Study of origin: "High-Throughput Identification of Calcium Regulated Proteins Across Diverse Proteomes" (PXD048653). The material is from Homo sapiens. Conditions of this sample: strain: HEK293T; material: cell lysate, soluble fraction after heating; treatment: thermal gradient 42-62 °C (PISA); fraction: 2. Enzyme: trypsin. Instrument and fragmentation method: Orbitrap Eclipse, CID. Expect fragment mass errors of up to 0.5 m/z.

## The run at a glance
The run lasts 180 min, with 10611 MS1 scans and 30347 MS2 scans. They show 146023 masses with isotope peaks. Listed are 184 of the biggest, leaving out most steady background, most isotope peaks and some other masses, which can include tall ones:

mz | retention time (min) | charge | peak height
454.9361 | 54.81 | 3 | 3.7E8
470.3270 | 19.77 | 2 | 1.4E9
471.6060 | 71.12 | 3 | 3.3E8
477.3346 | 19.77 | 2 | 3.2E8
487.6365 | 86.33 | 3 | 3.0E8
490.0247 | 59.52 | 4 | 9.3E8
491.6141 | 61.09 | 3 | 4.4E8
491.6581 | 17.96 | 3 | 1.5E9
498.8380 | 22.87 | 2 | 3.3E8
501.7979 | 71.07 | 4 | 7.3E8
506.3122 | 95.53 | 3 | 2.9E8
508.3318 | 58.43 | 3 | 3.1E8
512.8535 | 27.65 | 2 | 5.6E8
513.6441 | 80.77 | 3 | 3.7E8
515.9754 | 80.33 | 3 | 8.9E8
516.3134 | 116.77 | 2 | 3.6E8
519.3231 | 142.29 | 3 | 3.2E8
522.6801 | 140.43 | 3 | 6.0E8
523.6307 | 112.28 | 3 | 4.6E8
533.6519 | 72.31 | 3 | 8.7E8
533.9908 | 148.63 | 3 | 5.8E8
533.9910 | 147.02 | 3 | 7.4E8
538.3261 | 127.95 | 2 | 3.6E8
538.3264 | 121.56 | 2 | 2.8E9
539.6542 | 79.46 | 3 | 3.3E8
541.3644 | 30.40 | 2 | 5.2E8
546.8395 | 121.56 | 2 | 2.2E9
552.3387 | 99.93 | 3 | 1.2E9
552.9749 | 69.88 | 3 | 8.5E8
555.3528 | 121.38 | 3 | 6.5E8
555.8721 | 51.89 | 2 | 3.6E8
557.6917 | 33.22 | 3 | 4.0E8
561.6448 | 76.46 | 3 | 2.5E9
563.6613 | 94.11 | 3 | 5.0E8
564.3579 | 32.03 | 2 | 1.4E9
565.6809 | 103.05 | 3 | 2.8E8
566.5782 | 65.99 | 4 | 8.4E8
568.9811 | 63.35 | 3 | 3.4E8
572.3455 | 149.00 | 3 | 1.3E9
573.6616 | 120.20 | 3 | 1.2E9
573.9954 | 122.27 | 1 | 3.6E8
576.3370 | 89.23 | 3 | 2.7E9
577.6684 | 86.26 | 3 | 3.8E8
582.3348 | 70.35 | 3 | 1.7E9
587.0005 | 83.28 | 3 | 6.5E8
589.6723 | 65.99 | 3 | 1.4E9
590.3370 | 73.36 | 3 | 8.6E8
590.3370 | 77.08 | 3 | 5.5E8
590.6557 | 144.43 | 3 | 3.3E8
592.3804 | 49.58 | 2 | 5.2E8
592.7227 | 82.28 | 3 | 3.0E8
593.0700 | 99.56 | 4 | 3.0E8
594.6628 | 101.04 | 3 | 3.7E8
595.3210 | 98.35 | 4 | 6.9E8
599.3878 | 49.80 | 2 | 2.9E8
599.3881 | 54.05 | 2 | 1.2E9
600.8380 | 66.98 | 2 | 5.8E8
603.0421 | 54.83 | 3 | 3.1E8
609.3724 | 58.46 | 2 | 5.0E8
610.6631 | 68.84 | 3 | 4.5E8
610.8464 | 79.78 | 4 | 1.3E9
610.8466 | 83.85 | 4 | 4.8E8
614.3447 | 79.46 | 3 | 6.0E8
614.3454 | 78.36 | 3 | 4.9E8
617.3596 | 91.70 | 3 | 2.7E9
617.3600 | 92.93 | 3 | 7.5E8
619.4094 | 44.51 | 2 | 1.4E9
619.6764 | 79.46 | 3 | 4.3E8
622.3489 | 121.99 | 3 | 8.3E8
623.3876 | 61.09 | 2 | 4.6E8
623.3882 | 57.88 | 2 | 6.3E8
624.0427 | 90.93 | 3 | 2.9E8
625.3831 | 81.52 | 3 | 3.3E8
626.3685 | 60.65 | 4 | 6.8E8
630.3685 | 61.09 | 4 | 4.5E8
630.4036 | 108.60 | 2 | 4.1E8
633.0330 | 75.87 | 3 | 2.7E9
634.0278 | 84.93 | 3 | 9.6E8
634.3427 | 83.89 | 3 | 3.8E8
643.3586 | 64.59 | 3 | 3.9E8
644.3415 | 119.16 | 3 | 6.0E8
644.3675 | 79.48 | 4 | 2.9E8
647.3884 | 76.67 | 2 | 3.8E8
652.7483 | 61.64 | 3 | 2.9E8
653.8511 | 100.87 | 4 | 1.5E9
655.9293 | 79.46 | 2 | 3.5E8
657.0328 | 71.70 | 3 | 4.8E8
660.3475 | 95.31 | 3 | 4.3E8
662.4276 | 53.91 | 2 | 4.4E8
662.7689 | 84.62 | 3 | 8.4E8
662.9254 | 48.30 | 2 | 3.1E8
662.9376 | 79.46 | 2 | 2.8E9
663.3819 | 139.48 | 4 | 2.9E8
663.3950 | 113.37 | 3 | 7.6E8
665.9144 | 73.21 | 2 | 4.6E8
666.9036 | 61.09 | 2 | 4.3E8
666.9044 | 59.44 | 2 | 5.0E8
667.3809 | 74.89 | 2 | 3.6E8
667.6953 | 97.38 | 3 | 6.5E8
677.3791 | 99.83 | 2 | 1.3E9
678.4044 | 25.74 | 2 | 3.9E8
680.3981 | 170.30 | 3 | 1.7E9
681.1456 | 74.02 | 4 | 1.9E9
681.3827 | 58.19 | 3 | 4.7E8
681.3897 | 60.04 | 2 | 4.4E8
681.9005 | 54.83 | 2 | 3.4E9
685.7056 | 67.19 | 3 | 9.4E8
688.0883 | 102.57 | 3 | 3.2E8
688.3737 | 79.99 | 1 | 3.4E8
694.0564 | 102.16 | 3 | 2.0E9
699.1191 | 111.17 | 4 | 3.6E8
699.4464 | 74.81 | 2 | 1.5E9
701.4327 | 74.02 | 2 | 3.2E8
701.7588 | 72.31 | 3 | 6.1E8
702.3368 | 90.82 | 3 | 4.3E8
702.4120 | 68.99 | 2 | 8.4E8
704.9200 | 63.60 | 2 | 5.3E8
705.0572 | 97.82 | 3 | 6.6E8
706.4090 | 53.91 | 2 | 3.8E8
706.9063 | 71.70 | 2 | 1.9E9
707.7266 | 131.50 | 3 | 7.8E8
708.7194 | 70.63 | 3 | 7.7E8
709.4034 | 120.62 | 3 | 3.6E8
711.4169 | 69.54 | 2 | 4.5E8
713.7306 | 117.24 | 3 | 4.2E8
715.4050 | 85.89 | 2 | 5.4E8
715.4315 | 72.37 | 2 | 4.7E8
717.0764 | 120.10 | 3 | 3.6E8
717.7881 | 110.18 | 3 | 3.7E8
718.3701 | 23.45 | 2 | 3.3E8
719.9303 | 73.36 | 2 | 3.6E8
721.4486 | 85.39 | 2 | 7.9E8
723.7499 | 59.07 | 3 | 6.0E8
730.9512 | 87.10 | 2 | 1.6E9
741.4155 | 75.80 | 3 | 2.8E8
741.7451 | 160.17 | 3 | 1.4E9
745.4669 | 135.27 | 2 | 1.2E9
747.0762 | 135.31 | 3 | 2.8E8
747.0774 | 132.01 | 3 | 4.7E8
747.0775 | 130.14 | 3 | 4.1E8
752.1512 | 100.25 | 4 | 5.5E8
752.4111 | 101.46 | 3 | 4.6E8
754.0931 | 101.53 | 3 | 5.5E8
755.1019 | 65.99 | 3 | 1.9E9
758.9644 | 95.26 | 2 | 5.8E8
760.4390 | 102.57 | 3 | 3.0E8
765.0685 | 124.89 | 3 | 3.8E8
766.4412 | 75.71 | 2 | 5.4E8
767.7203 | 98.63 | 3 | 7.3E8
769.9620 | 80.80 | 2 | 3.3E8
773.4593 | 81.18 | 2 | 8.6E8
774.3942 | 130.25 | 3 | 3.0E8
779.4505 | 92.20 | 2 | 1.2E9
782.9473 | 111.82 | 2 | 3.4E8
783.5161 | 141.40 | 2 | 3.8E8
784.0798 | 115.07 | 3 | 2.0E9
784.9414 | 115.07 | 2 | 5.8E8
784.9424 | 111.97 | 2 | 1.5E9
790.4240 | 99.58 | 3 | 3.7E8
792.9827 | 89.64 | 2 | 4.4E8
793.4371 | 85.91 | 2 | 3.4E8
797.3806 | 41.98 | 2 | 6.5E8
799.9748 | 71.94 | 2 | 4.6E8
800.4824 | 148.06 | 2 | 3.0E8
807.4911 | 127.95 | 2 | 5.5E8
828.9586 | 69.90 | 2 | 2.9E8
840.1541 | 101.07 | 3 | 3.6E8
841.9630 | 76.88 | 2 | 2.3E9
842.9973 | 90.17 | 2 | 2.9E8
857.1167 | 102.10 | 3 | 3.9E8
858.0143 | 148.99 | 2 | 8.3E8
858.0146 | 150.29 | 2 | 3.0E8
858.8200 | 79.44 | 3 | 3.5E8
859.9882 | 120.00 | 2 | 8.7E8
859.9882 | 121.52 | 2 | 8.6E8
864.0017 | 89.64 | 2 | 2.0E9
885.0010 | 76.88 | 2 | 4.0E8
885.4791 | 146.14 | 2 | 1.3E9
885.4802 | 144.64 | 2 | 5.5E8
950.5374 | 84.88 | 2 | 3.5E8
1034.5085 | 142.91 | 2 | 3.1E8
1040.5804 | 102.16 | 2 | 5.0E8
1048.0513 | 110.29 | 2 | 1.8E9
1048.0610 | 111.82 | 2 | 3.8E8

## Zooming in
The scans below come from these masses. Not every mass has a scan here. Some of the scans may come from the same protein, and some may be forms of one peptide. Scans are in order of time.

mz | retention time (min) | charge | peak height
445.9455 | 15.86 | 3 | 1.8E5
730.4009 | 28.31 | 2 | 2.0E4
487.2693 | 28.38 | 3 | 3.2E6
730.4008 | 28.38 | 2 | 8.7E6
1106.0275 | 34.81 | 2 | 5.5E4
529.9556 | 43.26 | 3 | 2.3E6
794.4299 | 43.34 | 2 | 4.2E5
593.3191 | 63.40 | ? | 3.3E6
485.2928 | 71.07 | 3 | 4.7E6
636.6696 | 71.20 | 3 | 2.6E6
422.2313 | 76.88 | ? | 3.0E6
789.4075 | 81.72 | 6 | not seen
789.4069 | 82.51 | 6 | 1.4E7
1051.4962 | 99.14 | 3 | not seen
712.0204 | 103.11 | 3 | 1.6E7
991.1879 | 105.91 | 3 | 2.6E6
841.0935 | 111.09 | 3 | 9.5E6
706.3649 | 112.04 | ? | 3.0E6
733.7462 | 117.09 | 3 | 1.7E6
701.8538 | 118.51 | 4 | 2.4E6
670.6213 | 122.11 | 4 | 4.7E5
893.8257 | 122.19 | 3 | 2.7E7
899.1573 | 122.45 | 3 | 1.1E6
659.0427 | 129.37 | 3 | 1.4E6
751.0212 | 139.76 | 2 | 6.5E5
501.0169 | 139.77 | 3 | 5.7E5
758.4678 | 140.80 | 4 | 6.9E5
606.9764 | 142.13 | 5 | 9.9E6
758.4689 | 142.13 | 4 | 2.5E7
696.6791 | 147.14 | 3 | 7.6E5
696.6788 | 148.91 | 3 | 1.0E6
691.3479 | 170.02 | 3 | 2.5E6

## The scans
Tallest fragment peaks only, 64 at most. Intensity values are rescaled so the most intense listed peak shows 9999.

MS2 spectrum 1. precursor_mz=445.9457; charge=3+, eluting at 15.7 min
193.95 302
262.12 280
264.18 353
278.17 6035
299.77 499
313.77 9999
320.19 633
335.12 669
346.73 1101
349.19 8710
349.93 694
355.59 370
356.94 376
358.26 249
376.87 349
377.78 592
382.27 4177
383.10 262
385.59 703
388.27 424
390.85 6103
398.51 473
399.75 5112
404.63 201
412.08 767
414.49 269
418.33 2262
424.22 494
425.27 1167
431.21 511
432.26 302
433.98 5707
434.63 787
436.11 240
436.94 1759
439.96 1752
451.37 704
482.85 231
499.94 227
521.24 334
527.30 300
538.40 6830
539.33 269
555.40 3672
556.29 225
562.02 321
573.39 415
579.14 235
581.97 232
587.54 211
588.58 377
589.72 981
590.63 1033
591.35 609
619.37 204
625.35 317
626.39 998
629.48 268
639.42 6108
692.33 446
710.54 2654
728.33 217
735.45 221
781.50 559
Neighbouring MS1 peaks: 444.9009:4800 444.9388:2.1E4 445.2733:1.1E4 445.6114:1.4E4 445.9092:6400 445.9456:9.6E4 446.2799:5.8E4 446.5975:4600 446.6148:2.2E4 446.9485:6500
Matches:
- (tmtpro)-LHAATSK(tmtpro) (secure, 99%)
Source protein: V-type proton ATPase subunit C 1 (ATP6V1C1, P21283)
What each peak is:
- b3^2, 313.77
- b4^2, 349.19
- y2, 538.40
- y3, 639.42
- b2^2, 278.17
- b5^2, 399.75
- b2, 555.40
- y4, 710.54
- b1, 418.33
- parent-18^3, 439.96
- y4-18^2, 346.73
- b3, 626.39
- y1, 451.37
- y5, 781.50
- y2 13C, 539.33
- b2 13C, 556.29

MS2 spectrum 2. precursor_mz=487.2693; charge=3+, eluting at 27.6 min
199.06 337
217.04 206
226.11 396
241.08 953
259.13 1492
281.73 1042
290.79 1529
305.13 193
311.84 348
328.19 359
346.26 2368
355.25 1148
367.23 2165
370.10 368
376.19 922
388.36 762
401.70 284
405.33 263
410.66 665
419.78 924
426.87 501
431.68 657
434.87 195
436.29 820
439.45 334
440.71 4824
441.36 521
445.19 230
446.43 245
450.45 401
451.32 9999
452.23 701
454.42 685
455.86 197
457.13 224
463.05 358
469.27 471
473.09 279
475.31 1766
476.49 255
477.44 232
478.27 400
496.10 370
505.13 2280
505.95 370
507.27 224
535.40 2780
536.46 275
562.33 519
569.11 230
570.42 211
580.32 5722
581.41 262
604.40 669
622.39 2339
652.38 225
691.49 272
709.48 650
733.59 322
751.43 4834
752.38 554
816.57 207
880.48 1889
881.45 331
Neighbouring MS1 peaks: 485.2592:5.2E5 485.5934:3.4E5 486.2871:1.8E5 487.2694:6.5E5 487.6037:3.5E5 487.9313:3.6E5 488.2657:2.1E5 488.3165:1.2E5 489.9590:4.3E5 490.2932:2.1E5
Matches:
- (tmtpro)-MVSEEEK(tmtpro) (secure, 99%)
Source protein: Coiled-coil domain-containing protein 43 (CCDC43, Q96MW1)
What each peak is:
- y1, 451.32
- y2, 580.32
- b4, 751.43
- b5^2, 440.71
- b2, 535.40
- b3, 622.39
- b6^2, 505.13
- b4-18^2, 367.23
- b5, 880.48
- y2^2, 290.79
- y3^2, 355.25
- y4^2, 419.78
- b4^2, 376.19
- b1, 436.29
- y1 13C, 452.23
- b3-18, 604.40
- y3, 709.48
- b4 13C, 752.38
- b5 13C, 881.45
- b2 13C, 536.46
- y2 13C, 581.41

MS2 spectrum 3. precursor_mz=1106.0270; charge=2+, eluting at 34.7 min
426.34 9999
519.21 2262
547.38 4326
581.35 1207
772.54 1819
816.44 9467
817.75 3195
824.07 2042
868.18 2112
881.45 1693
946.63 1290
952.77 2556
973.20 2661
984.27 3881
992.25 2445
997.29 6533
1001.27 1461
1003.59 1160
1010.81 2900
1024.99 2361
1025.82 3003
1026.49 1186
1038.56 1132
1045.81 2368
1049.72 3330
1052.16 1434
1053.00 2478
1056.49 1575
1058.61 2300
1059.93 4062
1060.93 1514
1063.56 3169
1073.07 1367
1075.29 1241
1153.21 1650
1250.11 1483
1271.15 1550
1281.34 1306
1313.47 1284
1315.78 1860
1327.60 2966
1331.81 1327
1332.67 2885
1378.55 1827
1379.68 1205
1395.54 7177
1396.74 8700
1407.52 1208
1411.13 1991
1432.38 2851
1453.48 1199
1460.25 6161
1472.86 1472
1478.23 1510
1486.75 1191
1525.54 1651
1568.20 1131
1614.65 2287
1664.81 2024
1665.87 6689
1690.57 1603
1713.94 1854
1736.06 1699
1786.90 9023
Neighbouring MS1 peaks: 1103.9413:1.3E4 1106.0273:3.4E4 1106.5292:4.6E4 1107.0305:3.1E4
Matches:
- (tmtpro)-ELGPDGEEAEGPGAGDGPPR (uncertain, 60%)
Source protein: Negative elongation factor E (NELFE, P18615), if the peptide is right
What each peak is:
- y4, 426.34
- b5, 816.44
- y15, 1395.54
- b2, 547.38
- a2, 519.21
- y18, 1664.81
- y15-17, 1378.55
- b10, 1331.81
- y6-17, 581.35
- y15-17 13C, 1379.68

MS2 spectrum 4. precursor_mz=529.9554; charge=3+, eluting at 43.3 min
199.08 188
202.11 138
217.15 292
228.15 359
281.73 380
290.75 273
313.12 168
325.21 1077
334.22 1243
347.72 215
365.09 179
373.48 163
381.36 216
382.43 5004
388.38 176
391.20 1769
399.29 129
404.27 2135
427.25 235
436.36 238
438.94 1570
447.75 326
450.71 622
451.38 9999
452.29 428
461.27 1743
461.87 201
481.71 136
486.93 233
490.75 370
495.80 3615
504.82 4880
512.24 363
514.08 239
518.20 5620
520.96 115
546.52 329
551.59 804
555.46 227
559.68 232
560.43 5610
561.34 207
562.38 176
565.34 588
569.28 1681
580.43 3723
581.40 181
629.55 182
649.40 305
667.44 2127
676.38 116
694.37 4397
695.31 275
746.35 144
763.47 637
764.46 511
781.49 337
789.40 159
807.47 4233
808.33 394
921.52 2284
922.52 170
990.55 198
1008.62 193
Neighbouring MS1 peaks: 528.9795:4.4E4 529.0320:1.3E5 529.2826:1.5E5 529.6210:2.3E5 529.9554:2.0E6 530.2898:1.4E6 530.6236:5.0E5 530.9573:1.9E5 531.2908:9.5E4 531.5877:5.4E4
Matches:
- (tmtpro)-MEELNSEK(tmtpro) (secure, 99%)
Source protein: Glycogen debranching enzyme (AGL, P35573)
What each peak is:
- y1, 451.38
- b7-18^2, 560.43
- y4-18^2, 382.43
- b6^2, 504.82
- b3, 694.37
- b4, 807.47
- y2, 580.43
- b6-18^2, 495.80
- b5, 921.52
- b4^2, 404.27
- y3, 667.44
- y4^2, 391.20
- b5^2, 461.27
- b7^2, 569.28
- y5-18^2, 438.94
- y3^2, 334.22
- y4-18, 763.47
- b2, 565.34
- b4 13C, 808.33
- y6^2, 512.24
- y4, 781.49
- y5^2, 447.75
- y3-18, 649.40
- b3 13C, 695.31
- y2^2, 290.75
- b1, 436.36
- y2 13C, 581.40
- b5 13C, 922.52

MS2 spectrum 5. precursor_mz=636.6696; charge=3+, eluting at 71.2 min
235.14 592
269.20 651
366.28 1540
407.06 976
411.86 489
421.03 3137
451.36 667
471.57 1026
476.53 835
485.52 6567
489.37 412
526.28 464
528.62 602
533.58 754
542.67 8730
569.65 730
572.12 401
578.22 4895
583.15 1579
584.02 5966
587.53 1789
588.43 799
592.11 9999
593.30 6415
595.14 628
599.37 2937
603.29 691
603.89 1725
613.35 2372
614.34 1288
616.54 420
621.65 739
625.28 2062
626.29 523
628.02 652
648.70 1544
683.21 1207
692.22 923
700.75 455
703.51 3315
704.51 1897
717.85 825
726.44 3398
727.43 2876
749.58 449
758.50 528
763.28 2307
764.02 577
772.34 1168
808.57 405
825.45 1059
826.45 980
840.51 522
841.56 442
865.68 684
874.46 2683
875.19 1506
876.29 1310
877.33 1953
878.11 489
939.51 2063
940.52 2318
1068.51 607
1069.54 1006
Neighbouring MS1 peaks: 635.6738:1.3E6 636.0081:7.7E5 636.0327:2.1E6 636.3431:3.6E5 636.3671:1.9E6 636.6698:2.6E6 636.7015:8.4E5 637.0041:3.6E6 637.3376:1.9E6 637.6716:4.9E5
Matches:
- (tmtpro)-ALVDHENVISC(cam)PHL (secure, 99%)
Source protein: D-3-phosphoglycerate dehydrogenase (PHGDH, O43175)
What each peak is:
- b8^2, 592.11
- b7^2, 542.67
- b6^2, 485.52
- y6, 726.44
- b4, 703.51
- b5^2, 421.03
- y5, 613.35
- y8, 939.51
- b4 13C, 704.51
- b9^2, 648.70
- y3, 366.28
- b11^2, 772.34
- y7, 825.45
- b10^2, 692.22
- y10^2, 603.29
- y2, 269.20
- y9, 1068.51
- b5, 840.51
- y4, 526.28
- b2, 489.37

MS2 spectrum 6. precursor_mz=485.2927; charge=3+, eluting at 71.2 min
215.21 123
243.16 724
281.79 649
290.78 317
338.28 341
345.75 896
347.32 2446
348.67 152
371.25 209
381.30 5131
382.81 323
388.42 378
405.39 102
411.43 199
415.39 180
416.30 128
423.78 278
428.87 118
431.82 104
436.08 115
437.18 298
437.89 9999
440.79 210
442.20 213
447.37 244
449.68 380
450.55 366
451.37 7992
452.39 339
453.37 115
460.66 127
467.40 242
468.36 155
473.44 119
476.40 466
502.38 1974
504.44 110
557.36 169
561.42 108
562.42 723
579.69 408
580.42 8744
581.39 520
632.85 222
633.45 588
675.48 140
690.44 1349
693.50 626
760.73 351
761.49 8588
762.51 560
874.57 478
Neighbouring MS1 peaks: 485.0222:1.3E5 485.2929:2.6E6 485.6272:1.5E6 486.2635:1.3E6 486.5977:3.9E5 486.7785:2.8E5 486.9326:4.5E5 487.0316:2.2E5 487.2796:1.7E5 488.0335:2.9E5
Matches:
- (tmtpro)-AAWGALEK(tmtpro) (secure, 99%)
Source protein: Tyrosyl-DNA phosphodiesterase 1 (TDP1, Q9NUW8)
What each peak is:
- b6^2, 437.89
- y2, 580.42
- b5, 761.49
- y1, 451.37
- b5^2, 381.30
- y3^2, 347.32
- b7^2, 502.38
- b4, 690.44
- b4^2, 345.75
- y2-18, 562.42
- y3, 693.50
- b3, 633.45
- b5 13C, 762.51
- y2 13C, 581.39
- b6, 874.57
- y1 13C, 452.39
- y4^2, 382.81
- y2^2, 290.78
- b2, 447.37

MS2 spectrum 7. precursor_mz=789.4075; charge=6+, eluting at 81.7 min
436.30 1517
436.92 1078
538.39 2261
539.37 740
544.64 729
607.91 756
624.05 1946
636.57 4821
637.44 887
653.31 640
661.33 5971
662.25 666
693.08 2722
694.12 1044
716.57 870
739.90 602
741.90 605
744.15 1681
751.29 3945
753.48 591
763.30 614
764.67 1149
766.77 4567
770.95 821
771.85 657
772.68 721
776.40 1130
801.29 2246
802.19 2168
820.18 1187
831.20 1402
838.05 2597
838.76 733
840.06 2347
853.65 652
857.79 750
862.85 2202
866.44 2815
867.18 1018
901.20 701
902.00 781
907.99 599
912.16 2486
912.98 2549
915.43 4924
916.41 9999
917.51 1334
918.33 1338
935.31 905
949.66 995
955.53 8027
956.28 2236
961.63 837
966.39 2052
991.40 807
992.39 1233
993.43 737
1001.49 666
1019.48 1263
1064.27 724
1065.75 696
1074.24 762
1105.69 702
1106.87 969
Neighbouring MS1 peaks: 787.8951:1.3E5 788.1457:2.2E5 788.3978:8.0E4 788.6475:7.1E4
Matches:
- (tmtpro)-VVRPDSELGERPPEDNQSFQYDHEAFLGK(tmtpro)EDSK(tmtpro) (secure, 99%)
Source protein: Reticulocalbin-1 (RCN1, Q15293)
What each peak is:
- b22^3, 955.53
- y6^2, 636.57
- y8^2, 766.77
- y10^2, 866.44
- y2, 538.39
- y19^3, 956.28
- b5^2, 436.30
- y11^2, 935.31
- b18^3, 770.95
- y13^2, 1074.24
- y5^2, 607.91
- y2 13C, 539.37
- b5-18, 853.65
- y3, 653.31

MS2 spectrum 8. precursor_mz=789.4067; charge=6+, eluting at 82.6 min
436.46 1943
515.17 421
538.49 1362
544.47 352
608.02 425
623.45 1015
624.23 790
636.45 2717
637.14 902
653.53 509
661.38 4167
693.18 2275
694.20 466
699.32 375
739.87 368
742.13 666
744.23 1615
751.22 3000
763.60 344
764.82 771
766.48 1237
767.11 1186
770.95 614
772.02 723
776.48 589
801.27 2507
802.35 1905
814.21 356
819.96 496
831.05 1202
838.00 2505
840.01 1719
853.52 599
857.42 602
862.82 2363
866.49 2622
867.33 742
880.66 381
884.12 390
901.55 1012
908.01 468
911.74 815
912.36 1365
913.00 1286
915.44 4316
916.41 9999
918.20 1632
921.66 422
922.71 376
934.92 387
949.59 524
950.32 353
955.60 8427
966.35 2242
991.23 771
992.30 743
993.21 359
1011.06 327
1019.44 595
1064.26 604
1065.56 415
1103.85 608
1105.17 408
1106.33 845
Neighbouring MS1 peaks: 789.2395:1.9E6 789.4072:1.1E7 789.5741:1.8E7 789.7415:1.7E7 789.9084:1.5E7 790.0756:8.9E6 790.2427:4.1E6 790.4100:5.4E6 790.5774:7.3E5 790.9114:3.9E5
Same precursor as scan 7. The peaks in common include that scan's b5^2, b22^3, y2, y8^2 and y10^2.
Matches:
- (tmtpro)-VVRPDSELGERPPEDNQSFQYDHEAFLGK(tmtpro)EDSK(tmtpro) (secure, 99%)
Source protein: Reticulocalbin-1 (RCN1, Q15293)
What each peak is:
- b22^3, 955.60
- y6^2 or y3-17, 636.45
- y10^2, 866.49
- b20^3, 862.82
- y7^2 or b16-18^3, 693.18
- b5^2, 436.46
- y18^3, 918.20
- y2, 538.49
- y8^2, 766.48
- b5-18, 853.52

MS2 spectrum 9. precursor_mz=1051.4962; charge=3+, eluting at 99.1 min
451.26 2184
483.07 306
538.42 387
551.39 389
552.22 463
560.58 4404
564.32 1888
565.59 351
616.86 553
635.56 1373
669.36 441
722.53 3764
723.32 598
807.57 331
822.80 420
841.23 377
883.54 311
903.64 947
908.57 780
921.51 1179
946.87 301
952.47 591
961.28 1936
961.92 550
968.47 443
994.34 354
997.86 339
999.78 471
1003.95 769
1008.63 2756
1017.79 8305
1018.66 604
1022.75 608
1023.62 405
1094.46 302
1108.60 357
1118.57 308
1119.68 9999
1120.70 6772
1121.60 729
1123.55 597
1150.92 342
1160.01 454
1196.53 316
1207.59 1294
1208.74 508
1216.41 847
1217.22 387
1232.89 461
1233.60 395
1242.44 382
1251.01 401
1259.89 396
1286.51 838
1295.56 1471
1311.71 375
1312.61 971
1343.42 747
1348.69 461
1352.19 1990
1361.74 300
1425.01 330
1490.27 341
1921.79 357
Matches:
- C(cam)ESEEK(tmtpro)EDGGGC(cam)YDIPNWSALK(tmtpro) (secure, 99%)
Source protein: Glycogen debranching enzyme (AGL, P35573)
What each peak is:
- y7, 1119.68
- b15^2, 1017.79
- y7 13C, 1120.70
- y7^2, 560.58
- y4, 722.53
- b15-18^2, 1008.63
- y1, 451.26
- b14^2, 961.28
- y2, 564.32
- y3, 635.56
- y14^2, 921.51
- b13^2, 903.64
- b18^2, 1216.41
- b20-18^2 or b20-17^2, 1286.51
- y5, 908.57
- y6, 1022.75
- y8^2, 616.86
- y8, 1232.89
- y6 13C, 1023.62
- b8, 1311.71
- b7, 1196.53

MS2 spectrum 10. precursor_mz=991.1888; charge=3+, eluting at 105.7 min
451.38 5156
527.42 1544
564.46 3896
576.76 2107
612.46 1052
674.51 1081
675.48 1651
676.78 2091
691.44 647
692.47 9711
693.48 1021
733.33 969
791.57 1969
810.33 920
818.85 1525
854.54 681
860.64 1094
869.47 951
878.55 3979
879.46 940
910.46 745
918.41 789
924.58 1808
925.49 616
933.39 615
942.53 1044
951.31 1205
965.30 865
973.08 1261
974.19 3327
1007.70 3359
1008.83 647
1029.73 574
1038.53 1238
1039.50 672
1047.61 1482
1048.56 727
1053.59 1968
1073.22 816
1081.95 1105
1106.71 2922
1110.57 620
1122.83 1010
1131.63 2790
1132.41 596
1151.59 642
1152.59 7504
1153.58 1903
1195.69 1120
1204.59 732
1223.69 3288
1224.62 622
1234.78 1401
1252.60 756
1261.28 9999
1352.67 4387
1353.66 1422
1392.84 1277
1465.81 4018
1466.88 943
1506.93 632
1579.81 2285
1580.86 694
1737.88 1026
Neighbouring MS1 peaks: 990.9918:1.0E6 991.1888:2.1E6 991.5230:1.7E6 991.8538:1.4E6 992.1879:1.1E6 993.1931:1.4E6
Matches:
- (tmtpro)-M(ox)ESADQAVAELNGTQVESVQLK(tmtpro) (secure, 99%)
Source protein: Negative elongation factor E (NELFE, P18615)
What each peak is:
- y3, 692.47
- b8, 1152.59
- y1, 451.38
- b10, 1352.67
- b11, 1465.81
- y5, 878.55
- y2, 564.46
- y6, 1007.70
- b16-18^2, 974.19
- b9, 1223.69
- y7, 1106.71
- b19-18^2, 1131.63
- b12, 1579.81
- y4, 791.57
- b7, 1053.59
- b8 13C, 1153.58
- b15-18^2, 924.58
- y3-17, 675.48
- b7^2, 527.42
- b13^2, 818.85
- b17^2, 1047.61
- b10 13C, 1353.66
- y8, 1234.78
- y10, 1392.84
- b17-18^2, 1038.53
- y15-18^2, 951.31
- a9 or b20-18^2, 1195.69
- y5-18 or b14-18^2, 860.64
- y3-18, 674.51
- b9^2, 612.46
- b14, 1737.88
- y3 13C, 693.48
- b11^2, 733.33
- b14^2, 869.47
- b11 13C, 1466.88
- y5 13C, 879.46
- y14^2, 910.46
- b20^2, 1204.59
- b12 13C, 1580.86
- b5, 854.54
- y6 13C, 1008.83
- y11, 1506.93
- b9 13C, 1224.62
- b15^2, 933.39

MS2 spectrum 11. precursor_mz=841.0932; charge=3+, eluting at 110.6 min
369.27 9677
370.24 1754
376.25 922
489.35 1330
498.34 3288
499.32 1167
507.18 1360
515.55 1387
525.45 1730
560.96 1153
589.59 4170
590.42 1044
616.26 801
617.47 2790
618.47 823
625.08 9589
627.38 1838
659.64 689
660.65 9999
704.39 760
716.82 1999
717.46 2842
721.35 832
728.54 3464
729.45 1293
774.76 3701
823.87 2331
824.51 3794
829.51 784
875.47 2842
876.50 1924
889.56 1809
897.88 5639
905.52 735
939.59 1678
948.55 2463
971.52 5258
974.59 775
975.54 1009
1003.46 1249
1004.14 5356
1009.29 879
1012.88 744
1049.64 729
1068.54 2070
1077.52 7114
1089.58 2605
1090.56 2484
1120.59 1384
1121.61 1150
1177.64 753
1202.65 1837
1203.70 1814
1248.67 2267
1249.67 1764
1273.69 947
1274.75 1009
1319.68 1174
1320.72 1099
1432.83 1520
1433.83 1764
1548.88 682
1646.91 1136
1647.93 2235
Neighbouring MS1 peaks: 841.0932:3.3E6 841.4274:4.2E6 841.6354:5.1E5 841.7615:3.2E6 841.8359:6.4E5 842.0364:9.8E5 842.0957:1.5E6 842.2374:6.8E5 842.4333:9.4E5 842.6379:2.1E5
Matches:
- (tmtpro)-ALQSGQC(cam)AGAALDVFTEEPPR (secure, 99%)
Source protein: D-3-phosphoglycerate dehydrogenase (PHGDH, O43175)
What each peak is:
- b11^2, 660.65
- y3, 369.27
- b10^2, 625.08
- b18^2, 1077.52
- b15^2, 897.88
- a3 or b9^2, 589.59
- b13^2, 774.76
- y6, 728.54
- y4, 498.34
- y7, 875.47
- b3, 617.47
- y9, 1089.58
- b14^2, 823.87
- b10, 1248.67
- b12^2, 716.82
- y7 13C, 876.50
- y5, 627.38
- y10, 1202.65
- b6, 889.56
- b10 13C, 1249.67
- y3 13C, 370.24
- b7^2, 525.45
- b12, 1432.83
- b8, 1120.59
- b2, 489.35
- y6 13C, 729.45
- b11, 1319.68
- y4 13C, 499.32
- b8^2, 560.96
- b8 13C, 1121.61
- b14, 1646.91
- b11 13C, 1320.72
- y11, 1273.69
- b1, 376.25
- b3 13C, 618.47
- y8, 974.59
- b4, 704.39
- b9, 1177.64
- b17^2, 1012.88
- b7, 1049.64

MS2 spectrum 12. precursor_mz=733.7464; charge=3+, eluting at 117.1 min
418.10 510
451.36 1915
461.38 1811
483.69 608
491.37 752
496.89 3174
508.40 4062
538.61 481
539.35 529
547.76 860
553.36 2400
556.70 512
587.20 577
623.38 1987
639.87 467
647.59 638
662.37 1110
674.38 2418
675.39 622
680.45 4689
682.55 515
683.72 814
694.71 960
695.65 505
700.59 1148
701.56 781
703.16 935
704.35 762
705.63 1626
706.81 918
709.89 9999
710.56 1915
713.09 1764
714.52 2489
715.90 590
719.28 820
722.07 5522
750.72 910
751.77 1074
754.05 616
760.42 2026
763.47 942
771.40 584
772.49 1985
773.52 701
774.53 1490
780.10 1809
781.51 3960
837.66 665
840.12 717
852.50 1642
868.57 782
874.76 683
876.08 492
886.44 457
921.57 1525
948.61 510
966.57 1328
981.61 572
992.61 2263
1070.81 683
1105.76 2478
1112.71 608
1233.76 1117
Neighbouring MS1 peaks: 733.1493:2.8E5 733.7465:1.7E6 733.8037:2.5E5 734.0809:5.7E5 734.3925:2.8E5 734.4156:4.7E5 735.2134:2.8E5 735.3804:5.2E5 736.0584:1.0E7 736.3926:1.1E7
Matches:
- (tmtpro)-IEQVFALQNATGDGK(tmtpro) (secure, 99%)
Source protein: Histone-lysine N-methyltransferase NSD3 (NSD3, Q9BZ95)
What each peak is:
- b10^2, 709.89
- y4, 680.45
- y2, 508.40
- y5, 781.51
- b6^2, 496.89
- b7, 1105.76
- b9^2, 674.38
- b7^2, 553.36
- b6, 992.61
- b11^2, 760.42
- y3, 623.38
- y1, 451.36
- b12-18^2, 780.10
- y6, 852.50
- b5, 921.57
- b4, 774.53
- y7, 966.57
- b8, 1233.76
- y4-18, 662.37
- y8^2, 547.76
- y2-17, 491.37
- b13-18^2, 837.66
- y12-18^2, 754.05
- y10^2, 639.87

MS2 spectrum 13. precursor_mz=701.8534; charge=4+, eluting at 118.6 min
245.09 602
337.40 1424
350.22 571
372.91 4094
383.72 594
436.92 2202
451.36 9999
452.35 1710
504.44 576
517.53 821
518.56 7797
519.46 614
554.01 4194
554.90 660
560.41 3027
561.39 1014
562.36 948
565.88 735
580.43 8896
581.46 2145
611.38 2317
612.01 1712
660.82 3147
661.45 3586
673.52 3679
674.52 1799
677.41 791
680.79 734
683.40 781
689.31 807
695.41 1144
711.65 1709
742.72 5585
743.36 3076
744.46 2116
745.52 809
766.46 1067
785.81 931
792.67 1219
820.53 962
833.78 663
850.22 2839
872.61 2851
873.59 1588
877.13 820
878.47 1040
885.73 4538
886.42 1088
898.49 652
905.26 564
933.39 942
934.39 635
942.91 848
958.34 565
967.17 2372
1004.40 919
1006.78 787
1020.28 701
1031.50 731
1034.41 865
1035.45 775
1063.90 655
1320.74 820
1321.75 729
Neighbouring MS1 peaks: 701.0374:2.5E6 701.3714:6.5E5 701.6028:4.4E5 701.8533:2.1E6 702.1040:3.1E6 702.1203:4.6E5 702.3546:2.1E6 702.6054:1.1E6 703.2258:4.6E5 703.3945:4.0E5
Matches:
- (tmtpro)-AALLAQYADVTDEEDEADEK(tmtpro) (secure, 99%)
Source protein: Coiled-coil domain-containing protein 43 (CCDC43, Q96MW1)
What each peak is:
- y1, 451.36
- y2, 580.43
- b7^2, 518.56
- y10^2, 742.72
- y13^2, 885.73
- b8^2, 554.01
- b5^2, 372.91
- b4, 673.52
- b10^2, 660.82
- b3, 560.41
- b6, 872.61
- y12^2, 850.22
- y14^2, 967.17
- b9^2, 611.38
- b6^2, 436.92
- y2 13C, 581.46
- b4 13C, 674.52
- y1 13C, 452.35
- b11^2, 711.65
- b6 13C, 873.59
- b4^2, 337.40
- y11^2, 792.67
- y3, 695.41
- y4, 766.46
- y5-17, 878.47
- b3 13C, 561.39
- b10, 1320.74
- y3-18, 677.41
- b10 13C, 1321.75
- b16^2, 1020.28
- y4^2, 383.72

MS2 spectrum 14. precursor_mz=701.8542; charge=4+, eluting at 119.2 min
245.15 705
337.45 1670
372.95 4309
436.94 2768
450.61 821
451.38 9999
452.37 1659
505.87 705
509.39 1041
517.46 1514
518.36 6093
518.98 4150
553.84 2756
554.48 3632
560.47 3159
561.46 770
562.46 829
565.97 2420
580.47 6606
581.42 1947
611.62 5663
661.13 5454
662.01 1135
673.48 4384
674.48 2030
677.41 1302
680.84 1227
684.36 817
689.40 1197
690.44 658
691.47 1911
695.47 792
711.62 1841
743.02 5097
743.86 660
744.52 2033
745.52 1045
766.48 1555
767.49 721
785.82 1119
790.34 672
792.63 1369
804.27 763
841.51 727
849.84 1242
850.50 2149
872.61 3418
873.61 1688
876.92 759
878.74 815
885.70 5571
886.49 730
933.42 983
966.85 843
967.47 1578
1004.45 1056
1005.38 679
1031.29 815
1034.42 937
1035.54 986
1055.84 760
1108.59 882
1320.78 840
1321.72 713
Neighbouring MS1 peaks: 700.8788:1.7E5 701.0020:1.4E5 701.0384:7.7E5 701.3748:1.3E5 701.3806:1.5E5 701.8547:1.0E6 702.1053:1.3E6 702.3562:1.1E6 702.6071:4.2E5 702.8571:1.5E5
Same precursor as scan 13. The peaks in common include scan 13's y2, y3, y4, y10^2, y11^2, y12^2, y13^2 and y14^2.
Matches:
- (tmtpro)-AALLAQYADVTDEEDEADEK(tmtpro) (secure, 99%)
Source protein: Coiled-coil domain-containing protein 43 (CCDC43, Q96MW1)
What each peak is:
- y1, 451.38
- y2, 580.47
- b7^2, 518.36
- b9^2, 611.62
- y13^2, 885.70
- b10^2, 661.13
- y10^2, 743.02
- b4, 673.48
- b5^2, 372.95
- b6, 872.61
- b3, 560.47
- b6^2, 436.94
- b8^2, 553.84
- b5, 744.52
- b4 13C, 674.48
- y2 13C, 581.42
- b11^2, 711.62
- b6 13C, 873.61
- b4^2, 337.45
- y1 13C, 452.37
- y4, 766.48
- y11^2, 792.63
- y3-18, 677.41
- y12^2, 849.84
- b5 13C, 745.52
- b7, 1035.54
- y14^2, 966.85
- b10, 1320.78
- y2-18, 562.46
- y15^2, 1031.29
- y3, 695.47
- b3 13C, 561.46
- b17^2, 1055.84
- y4 13C, 767.49
- b10 13C, 1321.72
- y6^2, 505.87

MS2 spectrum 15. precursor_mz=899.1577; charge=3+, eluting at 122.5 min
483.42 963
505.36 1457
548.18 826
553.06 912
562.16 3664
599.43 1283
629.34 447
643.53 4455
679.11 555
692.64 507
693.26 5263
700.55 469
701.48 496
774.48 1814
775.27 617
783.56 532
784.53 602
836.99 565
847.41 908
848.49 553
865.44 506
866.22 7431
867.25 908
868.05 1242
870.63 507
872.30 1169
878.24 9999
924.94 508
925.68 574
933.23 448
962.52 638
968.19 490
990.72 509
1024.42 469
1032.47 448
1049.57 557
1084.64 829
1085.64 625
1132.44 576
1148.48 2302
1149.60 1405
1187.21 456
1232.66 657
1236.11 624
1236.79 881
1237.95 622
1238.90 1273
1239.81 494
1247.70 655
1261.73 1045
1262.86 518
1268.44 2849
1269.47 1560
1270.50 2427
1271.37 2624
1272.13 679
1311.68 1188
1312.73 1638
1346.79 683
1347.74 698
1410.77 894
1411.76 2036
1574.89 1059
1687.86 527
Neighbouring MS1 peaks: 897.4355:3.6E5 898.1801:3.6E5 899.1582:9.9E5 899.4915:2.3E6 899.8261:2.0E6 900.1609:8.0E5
Matches:
- (tmtpro)-K(tmtpro)GNTLYVYGEDM(ox)TPTLLR (secure, 99%)
Source protein: Negative elongation factor E (NELFE, P18615)
What each peak is:
- b7^2, 693.26
- b6^2, 643.53
- b5^2, 562.16
- y10, 1148.48
- b8^2, 774.48
- b4^2, 505.36
- y10 13C, 1149.60
- y5, 599.43
- y11, 1311.68
- y7, 847.41
- y12, 1410.77
- y8, 962.52
- y7 13C, 848.49
- b11^2, 924.94
- y6, 700.55

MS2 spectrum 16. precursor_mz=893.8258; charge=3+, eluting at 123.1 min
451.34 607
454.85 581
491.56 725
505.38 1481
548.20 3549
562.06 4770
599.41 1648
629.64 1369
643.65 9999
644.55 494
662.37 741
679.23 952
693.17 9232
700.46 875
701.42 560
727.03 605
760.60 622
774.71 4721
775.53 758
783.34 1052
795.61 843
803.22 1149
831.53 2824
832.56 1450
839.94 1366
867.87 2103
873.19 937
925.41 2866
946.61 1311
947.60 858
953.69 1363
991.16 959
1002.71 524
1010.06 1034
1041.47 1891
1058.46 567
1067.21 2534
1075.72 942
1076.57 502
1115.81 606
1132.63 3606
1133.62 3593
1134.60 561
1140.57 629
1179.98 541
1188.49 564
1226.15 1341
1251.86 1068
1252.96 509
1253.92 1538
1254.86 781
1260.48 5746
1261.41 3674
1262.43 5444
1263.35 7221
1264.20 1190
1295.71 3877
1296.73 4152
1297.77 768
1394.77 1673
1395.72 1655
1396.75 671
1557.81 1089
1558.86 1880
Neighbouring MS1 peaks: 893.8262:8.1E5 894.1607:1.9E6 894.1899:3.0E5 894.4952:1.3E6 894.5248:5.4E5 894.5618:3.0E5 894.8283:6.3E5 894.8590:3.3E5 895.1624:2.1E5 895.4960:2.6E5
Against scan 15, the neutral mass is about 16.00 Da lighter. Shared peaks include that scan's b4^2, b5^2, b6^2, b7^2, b8^2, b11^2, y5 and y6. Shifted by that mass: scan 15's y7 to 831.53, y8 to 946.61, y10 to 1132.63, y11 to 1295.71, y12 to 1394.77.
Matches:
- (tmtpro)-K(tmtpro)GNTLYVYGEDMTPTLLR (secure, 99%)
Source protein: Negative elongation factor E (NELFE, P18615)
What each peak is:
- b6^2, 643.65
- b7^2, 693.17
- b5^2, 562.06
- b8^2, 774.71
- y11, 1295.71
- y10, 1132.63
- b11^2, 925.41
- y7, 831.53
- b10^2, 867.87
- b13^2, 1041.47
- y12, 1394.77
- y12 13C, 1395.72
- y5, 599.41
- b4^2, 505.38
- y7 13C, 832.56
- y8, 946.61
- b9^2, 803.22
- y13, 1557.81
- y9, 1075.72
- y6, 700.46
- y8 13C, 947.60
- b3^2, 454.85
- y9 13C, 1076.57

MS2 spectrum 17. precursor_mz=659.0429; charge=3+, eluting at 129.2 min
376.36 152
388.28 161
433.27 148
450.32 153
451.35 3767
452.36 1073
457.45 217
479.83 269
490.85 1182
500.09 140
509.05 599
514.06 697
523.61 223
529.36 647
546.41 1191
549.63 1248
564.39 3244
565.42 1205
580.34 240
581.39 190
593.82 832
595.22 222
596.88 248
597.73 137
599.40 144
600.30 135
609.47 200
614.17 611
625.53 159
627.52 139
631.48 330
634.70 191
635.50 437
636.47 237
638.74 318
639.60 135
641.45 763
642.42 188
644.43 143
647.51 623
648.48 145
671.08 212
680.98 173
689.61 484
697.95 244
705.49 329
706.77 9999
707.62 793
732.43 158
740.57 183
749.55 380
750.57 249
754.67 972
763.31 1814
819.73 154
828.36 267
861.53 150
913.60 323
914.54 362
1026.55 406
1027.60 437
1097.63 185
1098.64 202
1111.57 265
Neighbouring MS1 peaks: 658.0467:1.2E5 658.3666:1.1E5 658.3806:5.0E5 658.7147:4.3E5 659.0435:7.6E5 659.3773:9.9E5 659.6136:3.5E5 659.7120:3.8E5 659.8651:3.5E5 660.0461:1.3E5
Matches:
- (tmtpro)-FFQADIAENALK(tmtpro) (secure, 99%)
Source protein: Arginine-hydroxylase NDUFAF5, mitochondrial (NDUFAF5, Q5TEU4)
What each peak is:
- b10^2, 706.77
- y1, 451.35
- y2, 564.39
- b11^2, 763.31
- b7^2, 549.63
- y2 13C, 565.42
- y2-18, 546.41
- y3, 635.50
- b6, 1026.55
- y4, 749.55
- b5, 913.60
- y3 13C, 636.47
- b9^2, 671.08
- b7, 1097.63

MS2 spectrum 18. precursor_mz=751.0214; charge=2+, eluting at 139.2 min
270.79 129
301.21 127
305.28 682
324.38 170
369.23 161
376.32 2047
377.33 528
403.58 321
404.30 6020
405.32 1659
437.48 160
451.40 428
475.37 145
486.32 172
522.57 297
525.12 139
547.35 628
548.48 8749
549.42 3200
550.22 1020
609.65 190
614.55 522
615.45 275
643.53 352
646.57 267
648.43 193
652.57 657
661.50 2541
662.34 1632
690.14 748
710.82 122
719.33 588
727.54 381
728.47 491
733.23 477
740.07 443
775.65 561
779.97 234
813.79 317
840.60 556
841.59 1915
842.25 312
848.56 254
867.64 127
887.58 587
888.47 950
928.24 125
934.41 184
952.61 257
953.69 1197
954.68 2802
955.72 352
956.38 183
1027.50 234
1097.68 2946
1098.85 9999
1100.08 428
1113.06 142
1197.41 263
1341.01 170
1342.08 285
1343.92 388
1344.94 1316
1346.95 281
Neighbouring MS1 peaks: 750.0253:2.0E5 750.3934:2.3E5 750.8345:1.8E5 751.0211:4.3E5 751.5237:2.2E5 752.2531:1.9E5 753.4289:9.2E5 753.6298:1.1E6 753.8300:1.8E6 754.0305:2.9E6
Matches:
- (tmtpro)-VPILIIPK(tmtpro) (secure, 99%)
Source protein: Transcription factor HIVEP2 (HIVEP2, P31629)
What each peak is:
- y2, 548.48
- b1, 404.30
- y2 13C, 549.42
- y7, 1097.68
- y3, 661.50
- a1, 376.32
- b1 13C, 405.32
- b6, 953.69
- y5, 887.58
- b5, 840.60
- b3, 614.55
- y1, 451.40
- b4, 727.54
- y3-18, 643.53
- b3 13C, 615.45

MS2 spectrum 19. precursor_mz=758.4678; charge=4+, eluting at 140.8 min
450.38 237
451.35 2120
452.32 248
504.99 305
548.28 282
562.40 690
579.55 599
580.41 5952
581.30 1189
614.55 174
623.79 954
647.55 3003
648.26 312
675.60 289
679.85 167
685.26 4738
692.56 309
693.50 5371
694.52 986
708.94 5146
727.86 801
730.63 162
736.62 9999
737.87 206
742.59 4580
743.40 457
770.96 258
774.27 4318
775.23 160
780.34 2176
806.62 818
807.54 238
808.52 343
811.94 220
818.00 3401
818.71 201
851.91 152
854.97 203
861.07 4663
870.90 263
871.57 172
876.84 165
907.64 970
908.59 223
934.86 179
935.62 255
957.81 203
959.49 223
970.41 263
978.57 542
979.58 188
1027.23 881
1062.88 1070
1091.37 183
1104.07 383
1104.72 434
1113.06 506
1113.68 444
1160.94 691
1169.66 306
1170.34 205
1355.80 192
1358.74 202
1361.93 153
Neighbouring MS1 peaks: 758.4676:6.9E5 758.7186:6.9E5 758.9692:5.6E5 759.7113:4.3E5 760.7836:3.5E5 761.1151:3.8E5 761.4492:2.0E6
Matches:
- (tmtpro)-VK(tmtpro)K(tmtpro)EDEVQAIATLIEK(tmtpro) (secure, 99%)
Source protein: Coiled-coil domain-containing protein 43 (CCDC43, Q96MW1)
What each peak is:
- y2, 580.41
- y3, 693.50
- b11^3, 708.94
- b10^3, 685.26
- b15^3, 861.07
- b12^3, 742.59
- b9^3, 647.55
- b13^3, 780.34
- y1, 451.35
- y2 13C, 581.30
- b11^2, 1062.88
- y3 13C, 694.52
- y5, 907.64
- b8^3, 623.79
- b10^2, 1027.23
- y4, 806.62
- y2-18, 562.40
- y6, 978.57
- b13^2, 1169.66
- y1 13C, 452.32
- y4 13C, 807.54
- y5 13C, 908.59
- b2-18, 818.71
- y6 13C, 979.58

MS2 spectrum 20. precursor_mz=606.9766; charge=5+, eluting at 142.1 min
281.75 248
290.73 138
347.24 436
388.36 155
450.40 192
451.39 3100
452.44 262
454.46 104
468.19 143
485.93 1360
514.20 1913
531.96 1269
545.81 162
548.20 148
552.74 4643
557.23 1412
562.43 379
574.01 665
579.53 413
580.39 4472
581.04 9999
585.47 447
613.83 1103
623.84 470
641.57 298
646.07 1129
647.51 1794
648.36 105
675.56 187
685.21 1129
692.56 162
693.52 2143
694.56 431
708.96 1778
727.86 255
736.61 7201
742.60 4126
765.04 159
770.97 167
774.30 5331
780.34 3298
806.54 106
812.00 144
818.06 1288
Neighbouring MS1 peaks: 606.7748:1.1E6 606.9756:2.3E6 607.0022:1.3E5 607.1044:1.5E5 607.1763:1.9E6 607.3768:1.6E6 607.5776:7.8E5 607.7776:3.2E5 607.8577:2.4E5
Same neutral mass as scan 19, in a different charge state. Recurring here: that scan's b9^3, b10^3, b11^3, b12^3, b13^3, y1, y2 and y3.
Matches:
- (tmtpro)-VK(tmtpro)K(tmtpro)EDEVQAIATLIEK(tmtpro) (secure, 99%)
Source protein: Coiled-coil domain-containing protein 43 (CCDC43, Q96MW1)
What each peak is:
- y2, 580.39
- b12^3, 742.60
- b13^3, 780.34
- y1, 451.39
- y3, 693.52
- b9^3, 647.51
- b11^3, 708.96
- y9^2, 646.07
- b10^3, 685.21
- y3^2, 347.24
- y3 13C, 694.56
- y2-18, 562.43
- y1 13C, 452.44

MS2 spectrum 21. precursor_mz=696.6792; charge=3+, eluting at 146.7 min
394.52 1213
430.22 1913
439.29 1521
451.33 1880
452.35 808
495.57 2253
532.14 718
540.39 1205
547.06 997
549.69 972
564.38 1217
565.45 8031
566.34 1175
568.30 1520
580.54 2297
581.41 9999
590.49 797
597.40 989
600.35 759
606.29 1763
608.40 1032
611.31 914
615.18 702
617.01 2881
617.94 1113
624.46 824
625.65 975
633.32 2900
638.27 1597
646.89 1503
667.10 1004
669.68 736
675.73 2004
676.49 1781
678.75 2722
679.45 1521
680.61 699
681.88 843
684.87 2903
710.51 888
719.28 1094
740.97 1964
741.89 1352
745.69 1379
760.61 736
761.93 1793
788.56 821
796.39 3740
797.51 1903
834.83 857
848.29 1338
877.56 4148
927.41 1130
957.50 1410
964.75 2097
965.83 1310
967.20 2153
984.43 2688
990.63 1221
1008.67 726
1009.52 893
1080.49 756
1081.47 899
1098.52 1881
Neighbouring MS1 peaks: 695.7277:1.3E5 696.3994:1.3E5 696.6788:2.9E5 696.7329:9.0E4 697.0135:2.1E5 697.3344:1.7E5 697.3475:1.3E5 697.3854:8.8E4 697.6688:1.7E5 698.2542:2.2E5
Matches:
- (tmtpro)-FIPGSALNGMVEM(ox)MDR (uncertain, 60%)
- (tmtpro)-FIPGSALNGMVEMM(ox)DR (uncertain, 40%)
Positional isomers that this scan does not fully resolve.
Source protein: Isoleucine--tRNA ligase, mitochondrial (IARS2, Q9NSE4)
What each peak is (top candidate):
- b9^2, 581.41
- b2, 565.45
- b6, 877.56
- y6, 796.39
- y8, 984.43
- y6 13C, 797.51
- y9, 1098.52
- y10^2, 606.29
- y4, 568.30
- b10^2, 646.89
- b15^2, 957.50
- b7, 990.63
- b2 13C, 566.34
- y7, 927.41
- y9^2, 549.69
- b5-18, 788.56
- y9-18, 1080.49

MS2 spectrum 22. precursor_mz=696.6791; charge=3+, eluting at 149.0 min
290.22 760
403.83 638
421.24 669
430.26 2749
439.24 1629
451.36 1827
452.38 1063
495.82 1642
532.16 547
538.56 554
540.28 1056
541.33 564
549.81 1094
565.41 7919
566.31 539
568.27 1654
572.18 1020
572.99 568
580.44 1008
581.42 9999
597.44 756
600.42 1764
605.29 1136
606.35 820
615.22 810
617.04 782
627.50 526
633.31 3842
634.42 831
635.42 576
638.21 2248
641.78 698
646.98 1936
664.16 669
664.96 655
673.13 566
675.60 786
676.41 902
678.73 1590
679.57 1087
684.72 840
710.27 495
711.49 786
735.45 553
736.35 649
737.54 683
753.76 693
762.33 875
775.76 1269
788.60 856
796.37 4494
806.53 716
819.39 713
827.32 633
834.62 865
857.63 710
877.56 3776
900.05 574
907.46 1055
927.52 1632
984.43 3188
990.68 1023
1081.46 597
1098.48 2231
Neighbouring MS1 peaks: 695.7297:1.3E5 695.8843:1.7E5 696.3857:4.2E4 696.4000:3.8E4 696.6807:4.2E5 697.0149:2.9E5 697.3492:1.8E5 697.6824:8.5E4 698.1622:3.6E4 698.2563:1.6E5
Matches:
- (tmtpro)-FIPGSALNGMVEM(ox)MDR (probable, 85%)
- (tmtpro)-FIPGSALNGMVEMM(ox)DR (outside chance, 15%)
Positional isomers that this scan does not fully resolve.
Source protein: Isoleucine--tRNA ligase, mitochondrial (IARS2, Q9NSE4)
What each peak is (top candidate):
- b9^2, 581.42
- b2, 565.41
- y6, 796.37
- b6, 877.56
- y8, 984.43
- y9, 1098.48
- b10^2, 646.98
- y4, 568.27
- b7^2, 495.82
- y7, 927.52
- y9^2, 549.81
- b7, 990.68
- y12-18^2, 676.41
- y14^2, 762.33
- b13^2, 834.62
- b5-18, 788.60
- y2, 290.22
- b5, 806.53
- y11^2, 641.78
- y3, 421.24
- y9-17, 1081.46
- b14^2, 900.05
- b2 13C, 566.31

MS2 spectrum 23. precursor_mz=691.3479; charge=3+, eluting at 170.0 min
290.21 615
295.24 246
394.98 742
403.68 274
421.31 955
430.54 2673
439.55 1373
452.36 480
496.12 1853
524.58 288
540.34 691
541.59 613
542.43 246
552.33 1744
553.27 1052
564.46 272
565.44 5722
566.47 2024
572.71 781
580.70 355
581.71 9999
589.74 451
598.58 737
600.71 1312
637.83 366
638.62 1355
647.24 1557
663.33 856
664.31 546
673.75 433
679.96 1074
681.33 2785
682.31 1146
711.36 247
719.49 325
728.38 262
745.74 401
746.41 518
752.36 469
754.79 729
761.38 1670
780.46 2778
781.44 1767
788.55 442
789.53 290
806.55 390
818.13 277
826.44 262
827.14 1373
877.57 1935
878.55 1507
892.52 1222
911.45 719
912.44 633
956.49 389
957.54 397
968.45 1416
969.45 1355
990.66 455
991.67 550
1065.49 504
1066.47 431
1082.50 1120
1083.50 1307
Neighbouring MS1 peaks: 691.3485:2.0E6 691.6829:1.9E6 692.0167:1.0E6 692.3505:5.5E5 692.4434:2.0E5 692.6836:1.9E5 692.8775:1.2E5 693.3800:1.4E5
Against scan 22, this peptide measures about 15.99 Da lighter. Recurring here: scan 22's b2, b5, b6, b7, b9^2, b10^2, y2 and y3. Moved by the same mass, divided by the ion's charge: that scan's b13^2 to 826.44, y4 to 552.33, y6 to 780.46, y7 to 911.45, y8 to 968.45.
Matches:
- (tmtpro)-FIPGSALNGMVEMMDR (secure, 99%)
Source protein: Isoleucine--tRNA ligase, mitochondrial (IARS2, Q9NSE4)
What each peak is:
- b9^2, 581.71
- b2, 565.44
- y5, 681.33
- y6, 780.46
- b2 13C, 566.47
- b6, 877.57
- y6 13C, 781.44
- y4, 552.33
- b12^2, 761.38
- b10^2, 647.24
- y8, 968.45
- b6^2, 439.55
- y5 13C, 682.31
- y9, 1082.50
- y3, 421.31
- y5-18, 663.33
- y7, 911.45
- y2, 290.21
- y9-17, 1065.49
- b1, 452.36
- b7, 990.66
- b5-18, 788.55
- y9-17 13C, 1066.47
- b5, 806.55
- b4, 719.49
- b5-18 13C, 789.53
- b13^2, 826.44

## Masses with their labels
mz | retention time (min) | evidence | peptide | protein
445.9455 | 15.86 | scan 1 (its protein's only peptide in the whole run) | (tmtpro)-LHAATSK(tmtpro) | ATP6V1C1 (rests on one peptide)
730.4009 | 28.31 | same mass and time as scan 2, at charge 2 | (tmtpro)-MVSEEEK(tmtpro) | CCDC43
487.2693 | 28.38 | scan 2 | (tmtpro)-MVSEEEK(tmtpro) | CCDC43
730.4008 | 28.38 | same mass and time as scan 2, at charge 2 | (tmtpro)-MVSEEEK(tmtpro) | CCDC43
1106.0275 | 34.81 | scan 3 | (tmtpro)-ELGPDGEEAEGPGAGDGPPR (uncertain) | NELFE, if the peptide is right
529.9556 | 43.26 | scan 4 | (tmtpro)-MEELNSEK(tmtpro) | AGL
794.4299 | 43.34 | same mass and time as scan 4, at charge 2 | (tmtpro)-MEELNSEK(tmtpro) | AGL
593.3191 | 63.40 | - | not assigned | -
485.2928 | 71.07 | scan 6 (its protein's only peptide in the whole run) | (tmtpro)-AAWGALEK(tmtpro) | TDP1 (rests on one peptide)
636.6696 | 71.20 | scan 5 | (tmtpro)-ALVDHENVISC(cam)PHL | PHGDH
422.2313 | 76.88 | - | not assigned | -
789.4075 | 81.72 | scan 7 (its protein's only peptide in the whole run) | (tmtpro)-VVRPDSELGERPPEDNQSFQYDHEAFLGK(tmtpro)EDSK(tmtpro) | RCN1 (rests on one peptide)
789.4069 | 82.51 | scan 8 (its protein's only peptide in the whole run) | (tmtpro)-VVRPDSELGERPPEDNQSFQYDHEAFLGK(tmtpro)EDSK(tmtpro) | RCN1 (rests on one peptide)
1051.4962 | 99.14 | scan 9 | C(cam)ESEEK(tmtpro)EDGGGC(cam)YDIPNWSALK(tmtpro) | AGL
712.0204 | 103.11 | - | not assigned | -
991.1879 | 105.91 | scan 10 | (tmtpro)-M(ox)ESADQAVAELNGTQVESVQLK(tmtpro) | NELFE
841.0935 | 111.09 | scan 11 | (tmtpro)-ALQSGQC(cam)AGAALDVFTEEPPR | PHGDH
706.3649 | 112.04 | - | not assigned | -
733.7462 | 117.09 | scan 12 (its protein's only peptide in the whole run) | (tmtpro)-IEQVFALQNATGDGK(tmtpro) | NSD3 (rests on one peptide)
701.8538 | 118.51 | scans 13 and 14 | (tmtpro)-AALLAQYADVTDEEDEADEK(tmtpro) | CCDC43
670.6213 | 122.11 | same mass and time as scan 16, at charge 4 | (tmtpro)-K(tmtpro)GNTLYVYGEDMTPTLLR | NELFE
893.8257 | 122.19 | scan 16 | (tmtpro)-K(tmtpro)GNTLYVYGEDMTPTLLR | NELFE
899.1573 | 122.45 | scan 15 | (tmtpro)-K(tmtpro)GNTLYVYGEDM(ox)TPTLLR | NELFE
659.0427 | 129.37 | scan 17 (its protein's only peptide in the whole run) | (tmtpro)-FFQADIAENALK(tmtpro) | NDUFAF5 (rests on one peptide)
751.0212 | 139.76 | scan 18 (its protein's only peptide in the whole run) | (tmtpro)-VPILIIPK(tmtpro) | HIVEP2 (rests on one peptide)
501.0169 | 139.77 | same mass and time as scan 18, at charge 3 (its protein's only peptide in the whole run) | (tmtpro)-VPILIIPK(tmtpro) | HIVEP2 (rests on one peptide)
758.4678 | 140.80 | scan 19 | (tmtpro)-VK(tmtpro)K(tmtpro)EDEVQAIATLIEK(tmtpro) | CCDC43
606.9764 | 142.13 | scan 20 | (tmtpro)-VK(tmtpro)K(tmtpro)EDEVQAIATLIEK(tmtpro) | CCDC43
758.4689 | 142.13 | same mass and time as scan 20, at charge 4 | (tmtpro)-VK(tmtpro)K(tmtpro)EDEVQAIATLIEK(tmtpro) | CCDC43
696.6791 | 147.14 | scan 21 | (tmtpro)-FIPGSALNGMVEM(ox)MDR (site uncertain) | IARS2
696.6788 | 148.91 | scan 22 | (tmtpro)-FIPGSALNGMVEM(ox)MDR (site uncertain) | IARS2
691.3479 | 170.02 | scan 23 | (tmtpro)-FIPGSALNGMVEMMDR | IARS2

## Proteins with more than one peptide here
- Scans 2, 13, 14, 19 and 20: 3 peptides of Coiled-coil domain-containing protein 43 (CCDC43, Q96MW1). These scans cover residues 94-109, 119-125 and 129-148 of its 224 residues.
- Scans 4 and 9: 2 peptides of Glycogen debranching enzyme (AGL, P35573). These scans cover residues 378-385 and 911-932 of its 1532 residues.
- Scans 5 and 11: 2 peptides of D-3-phosphoglycerate dehydrogenase (PHGDH, O43175). These scans cover residues 248-268 and 271-284 of its 533 residues.
- Scans 10, 15 and 16: 2 peptides of Negative elongation factor E (NELFE, P18615). These scans cover residues 260-277 and 305-326 of its 380 residues. Scan 3 may belong here too.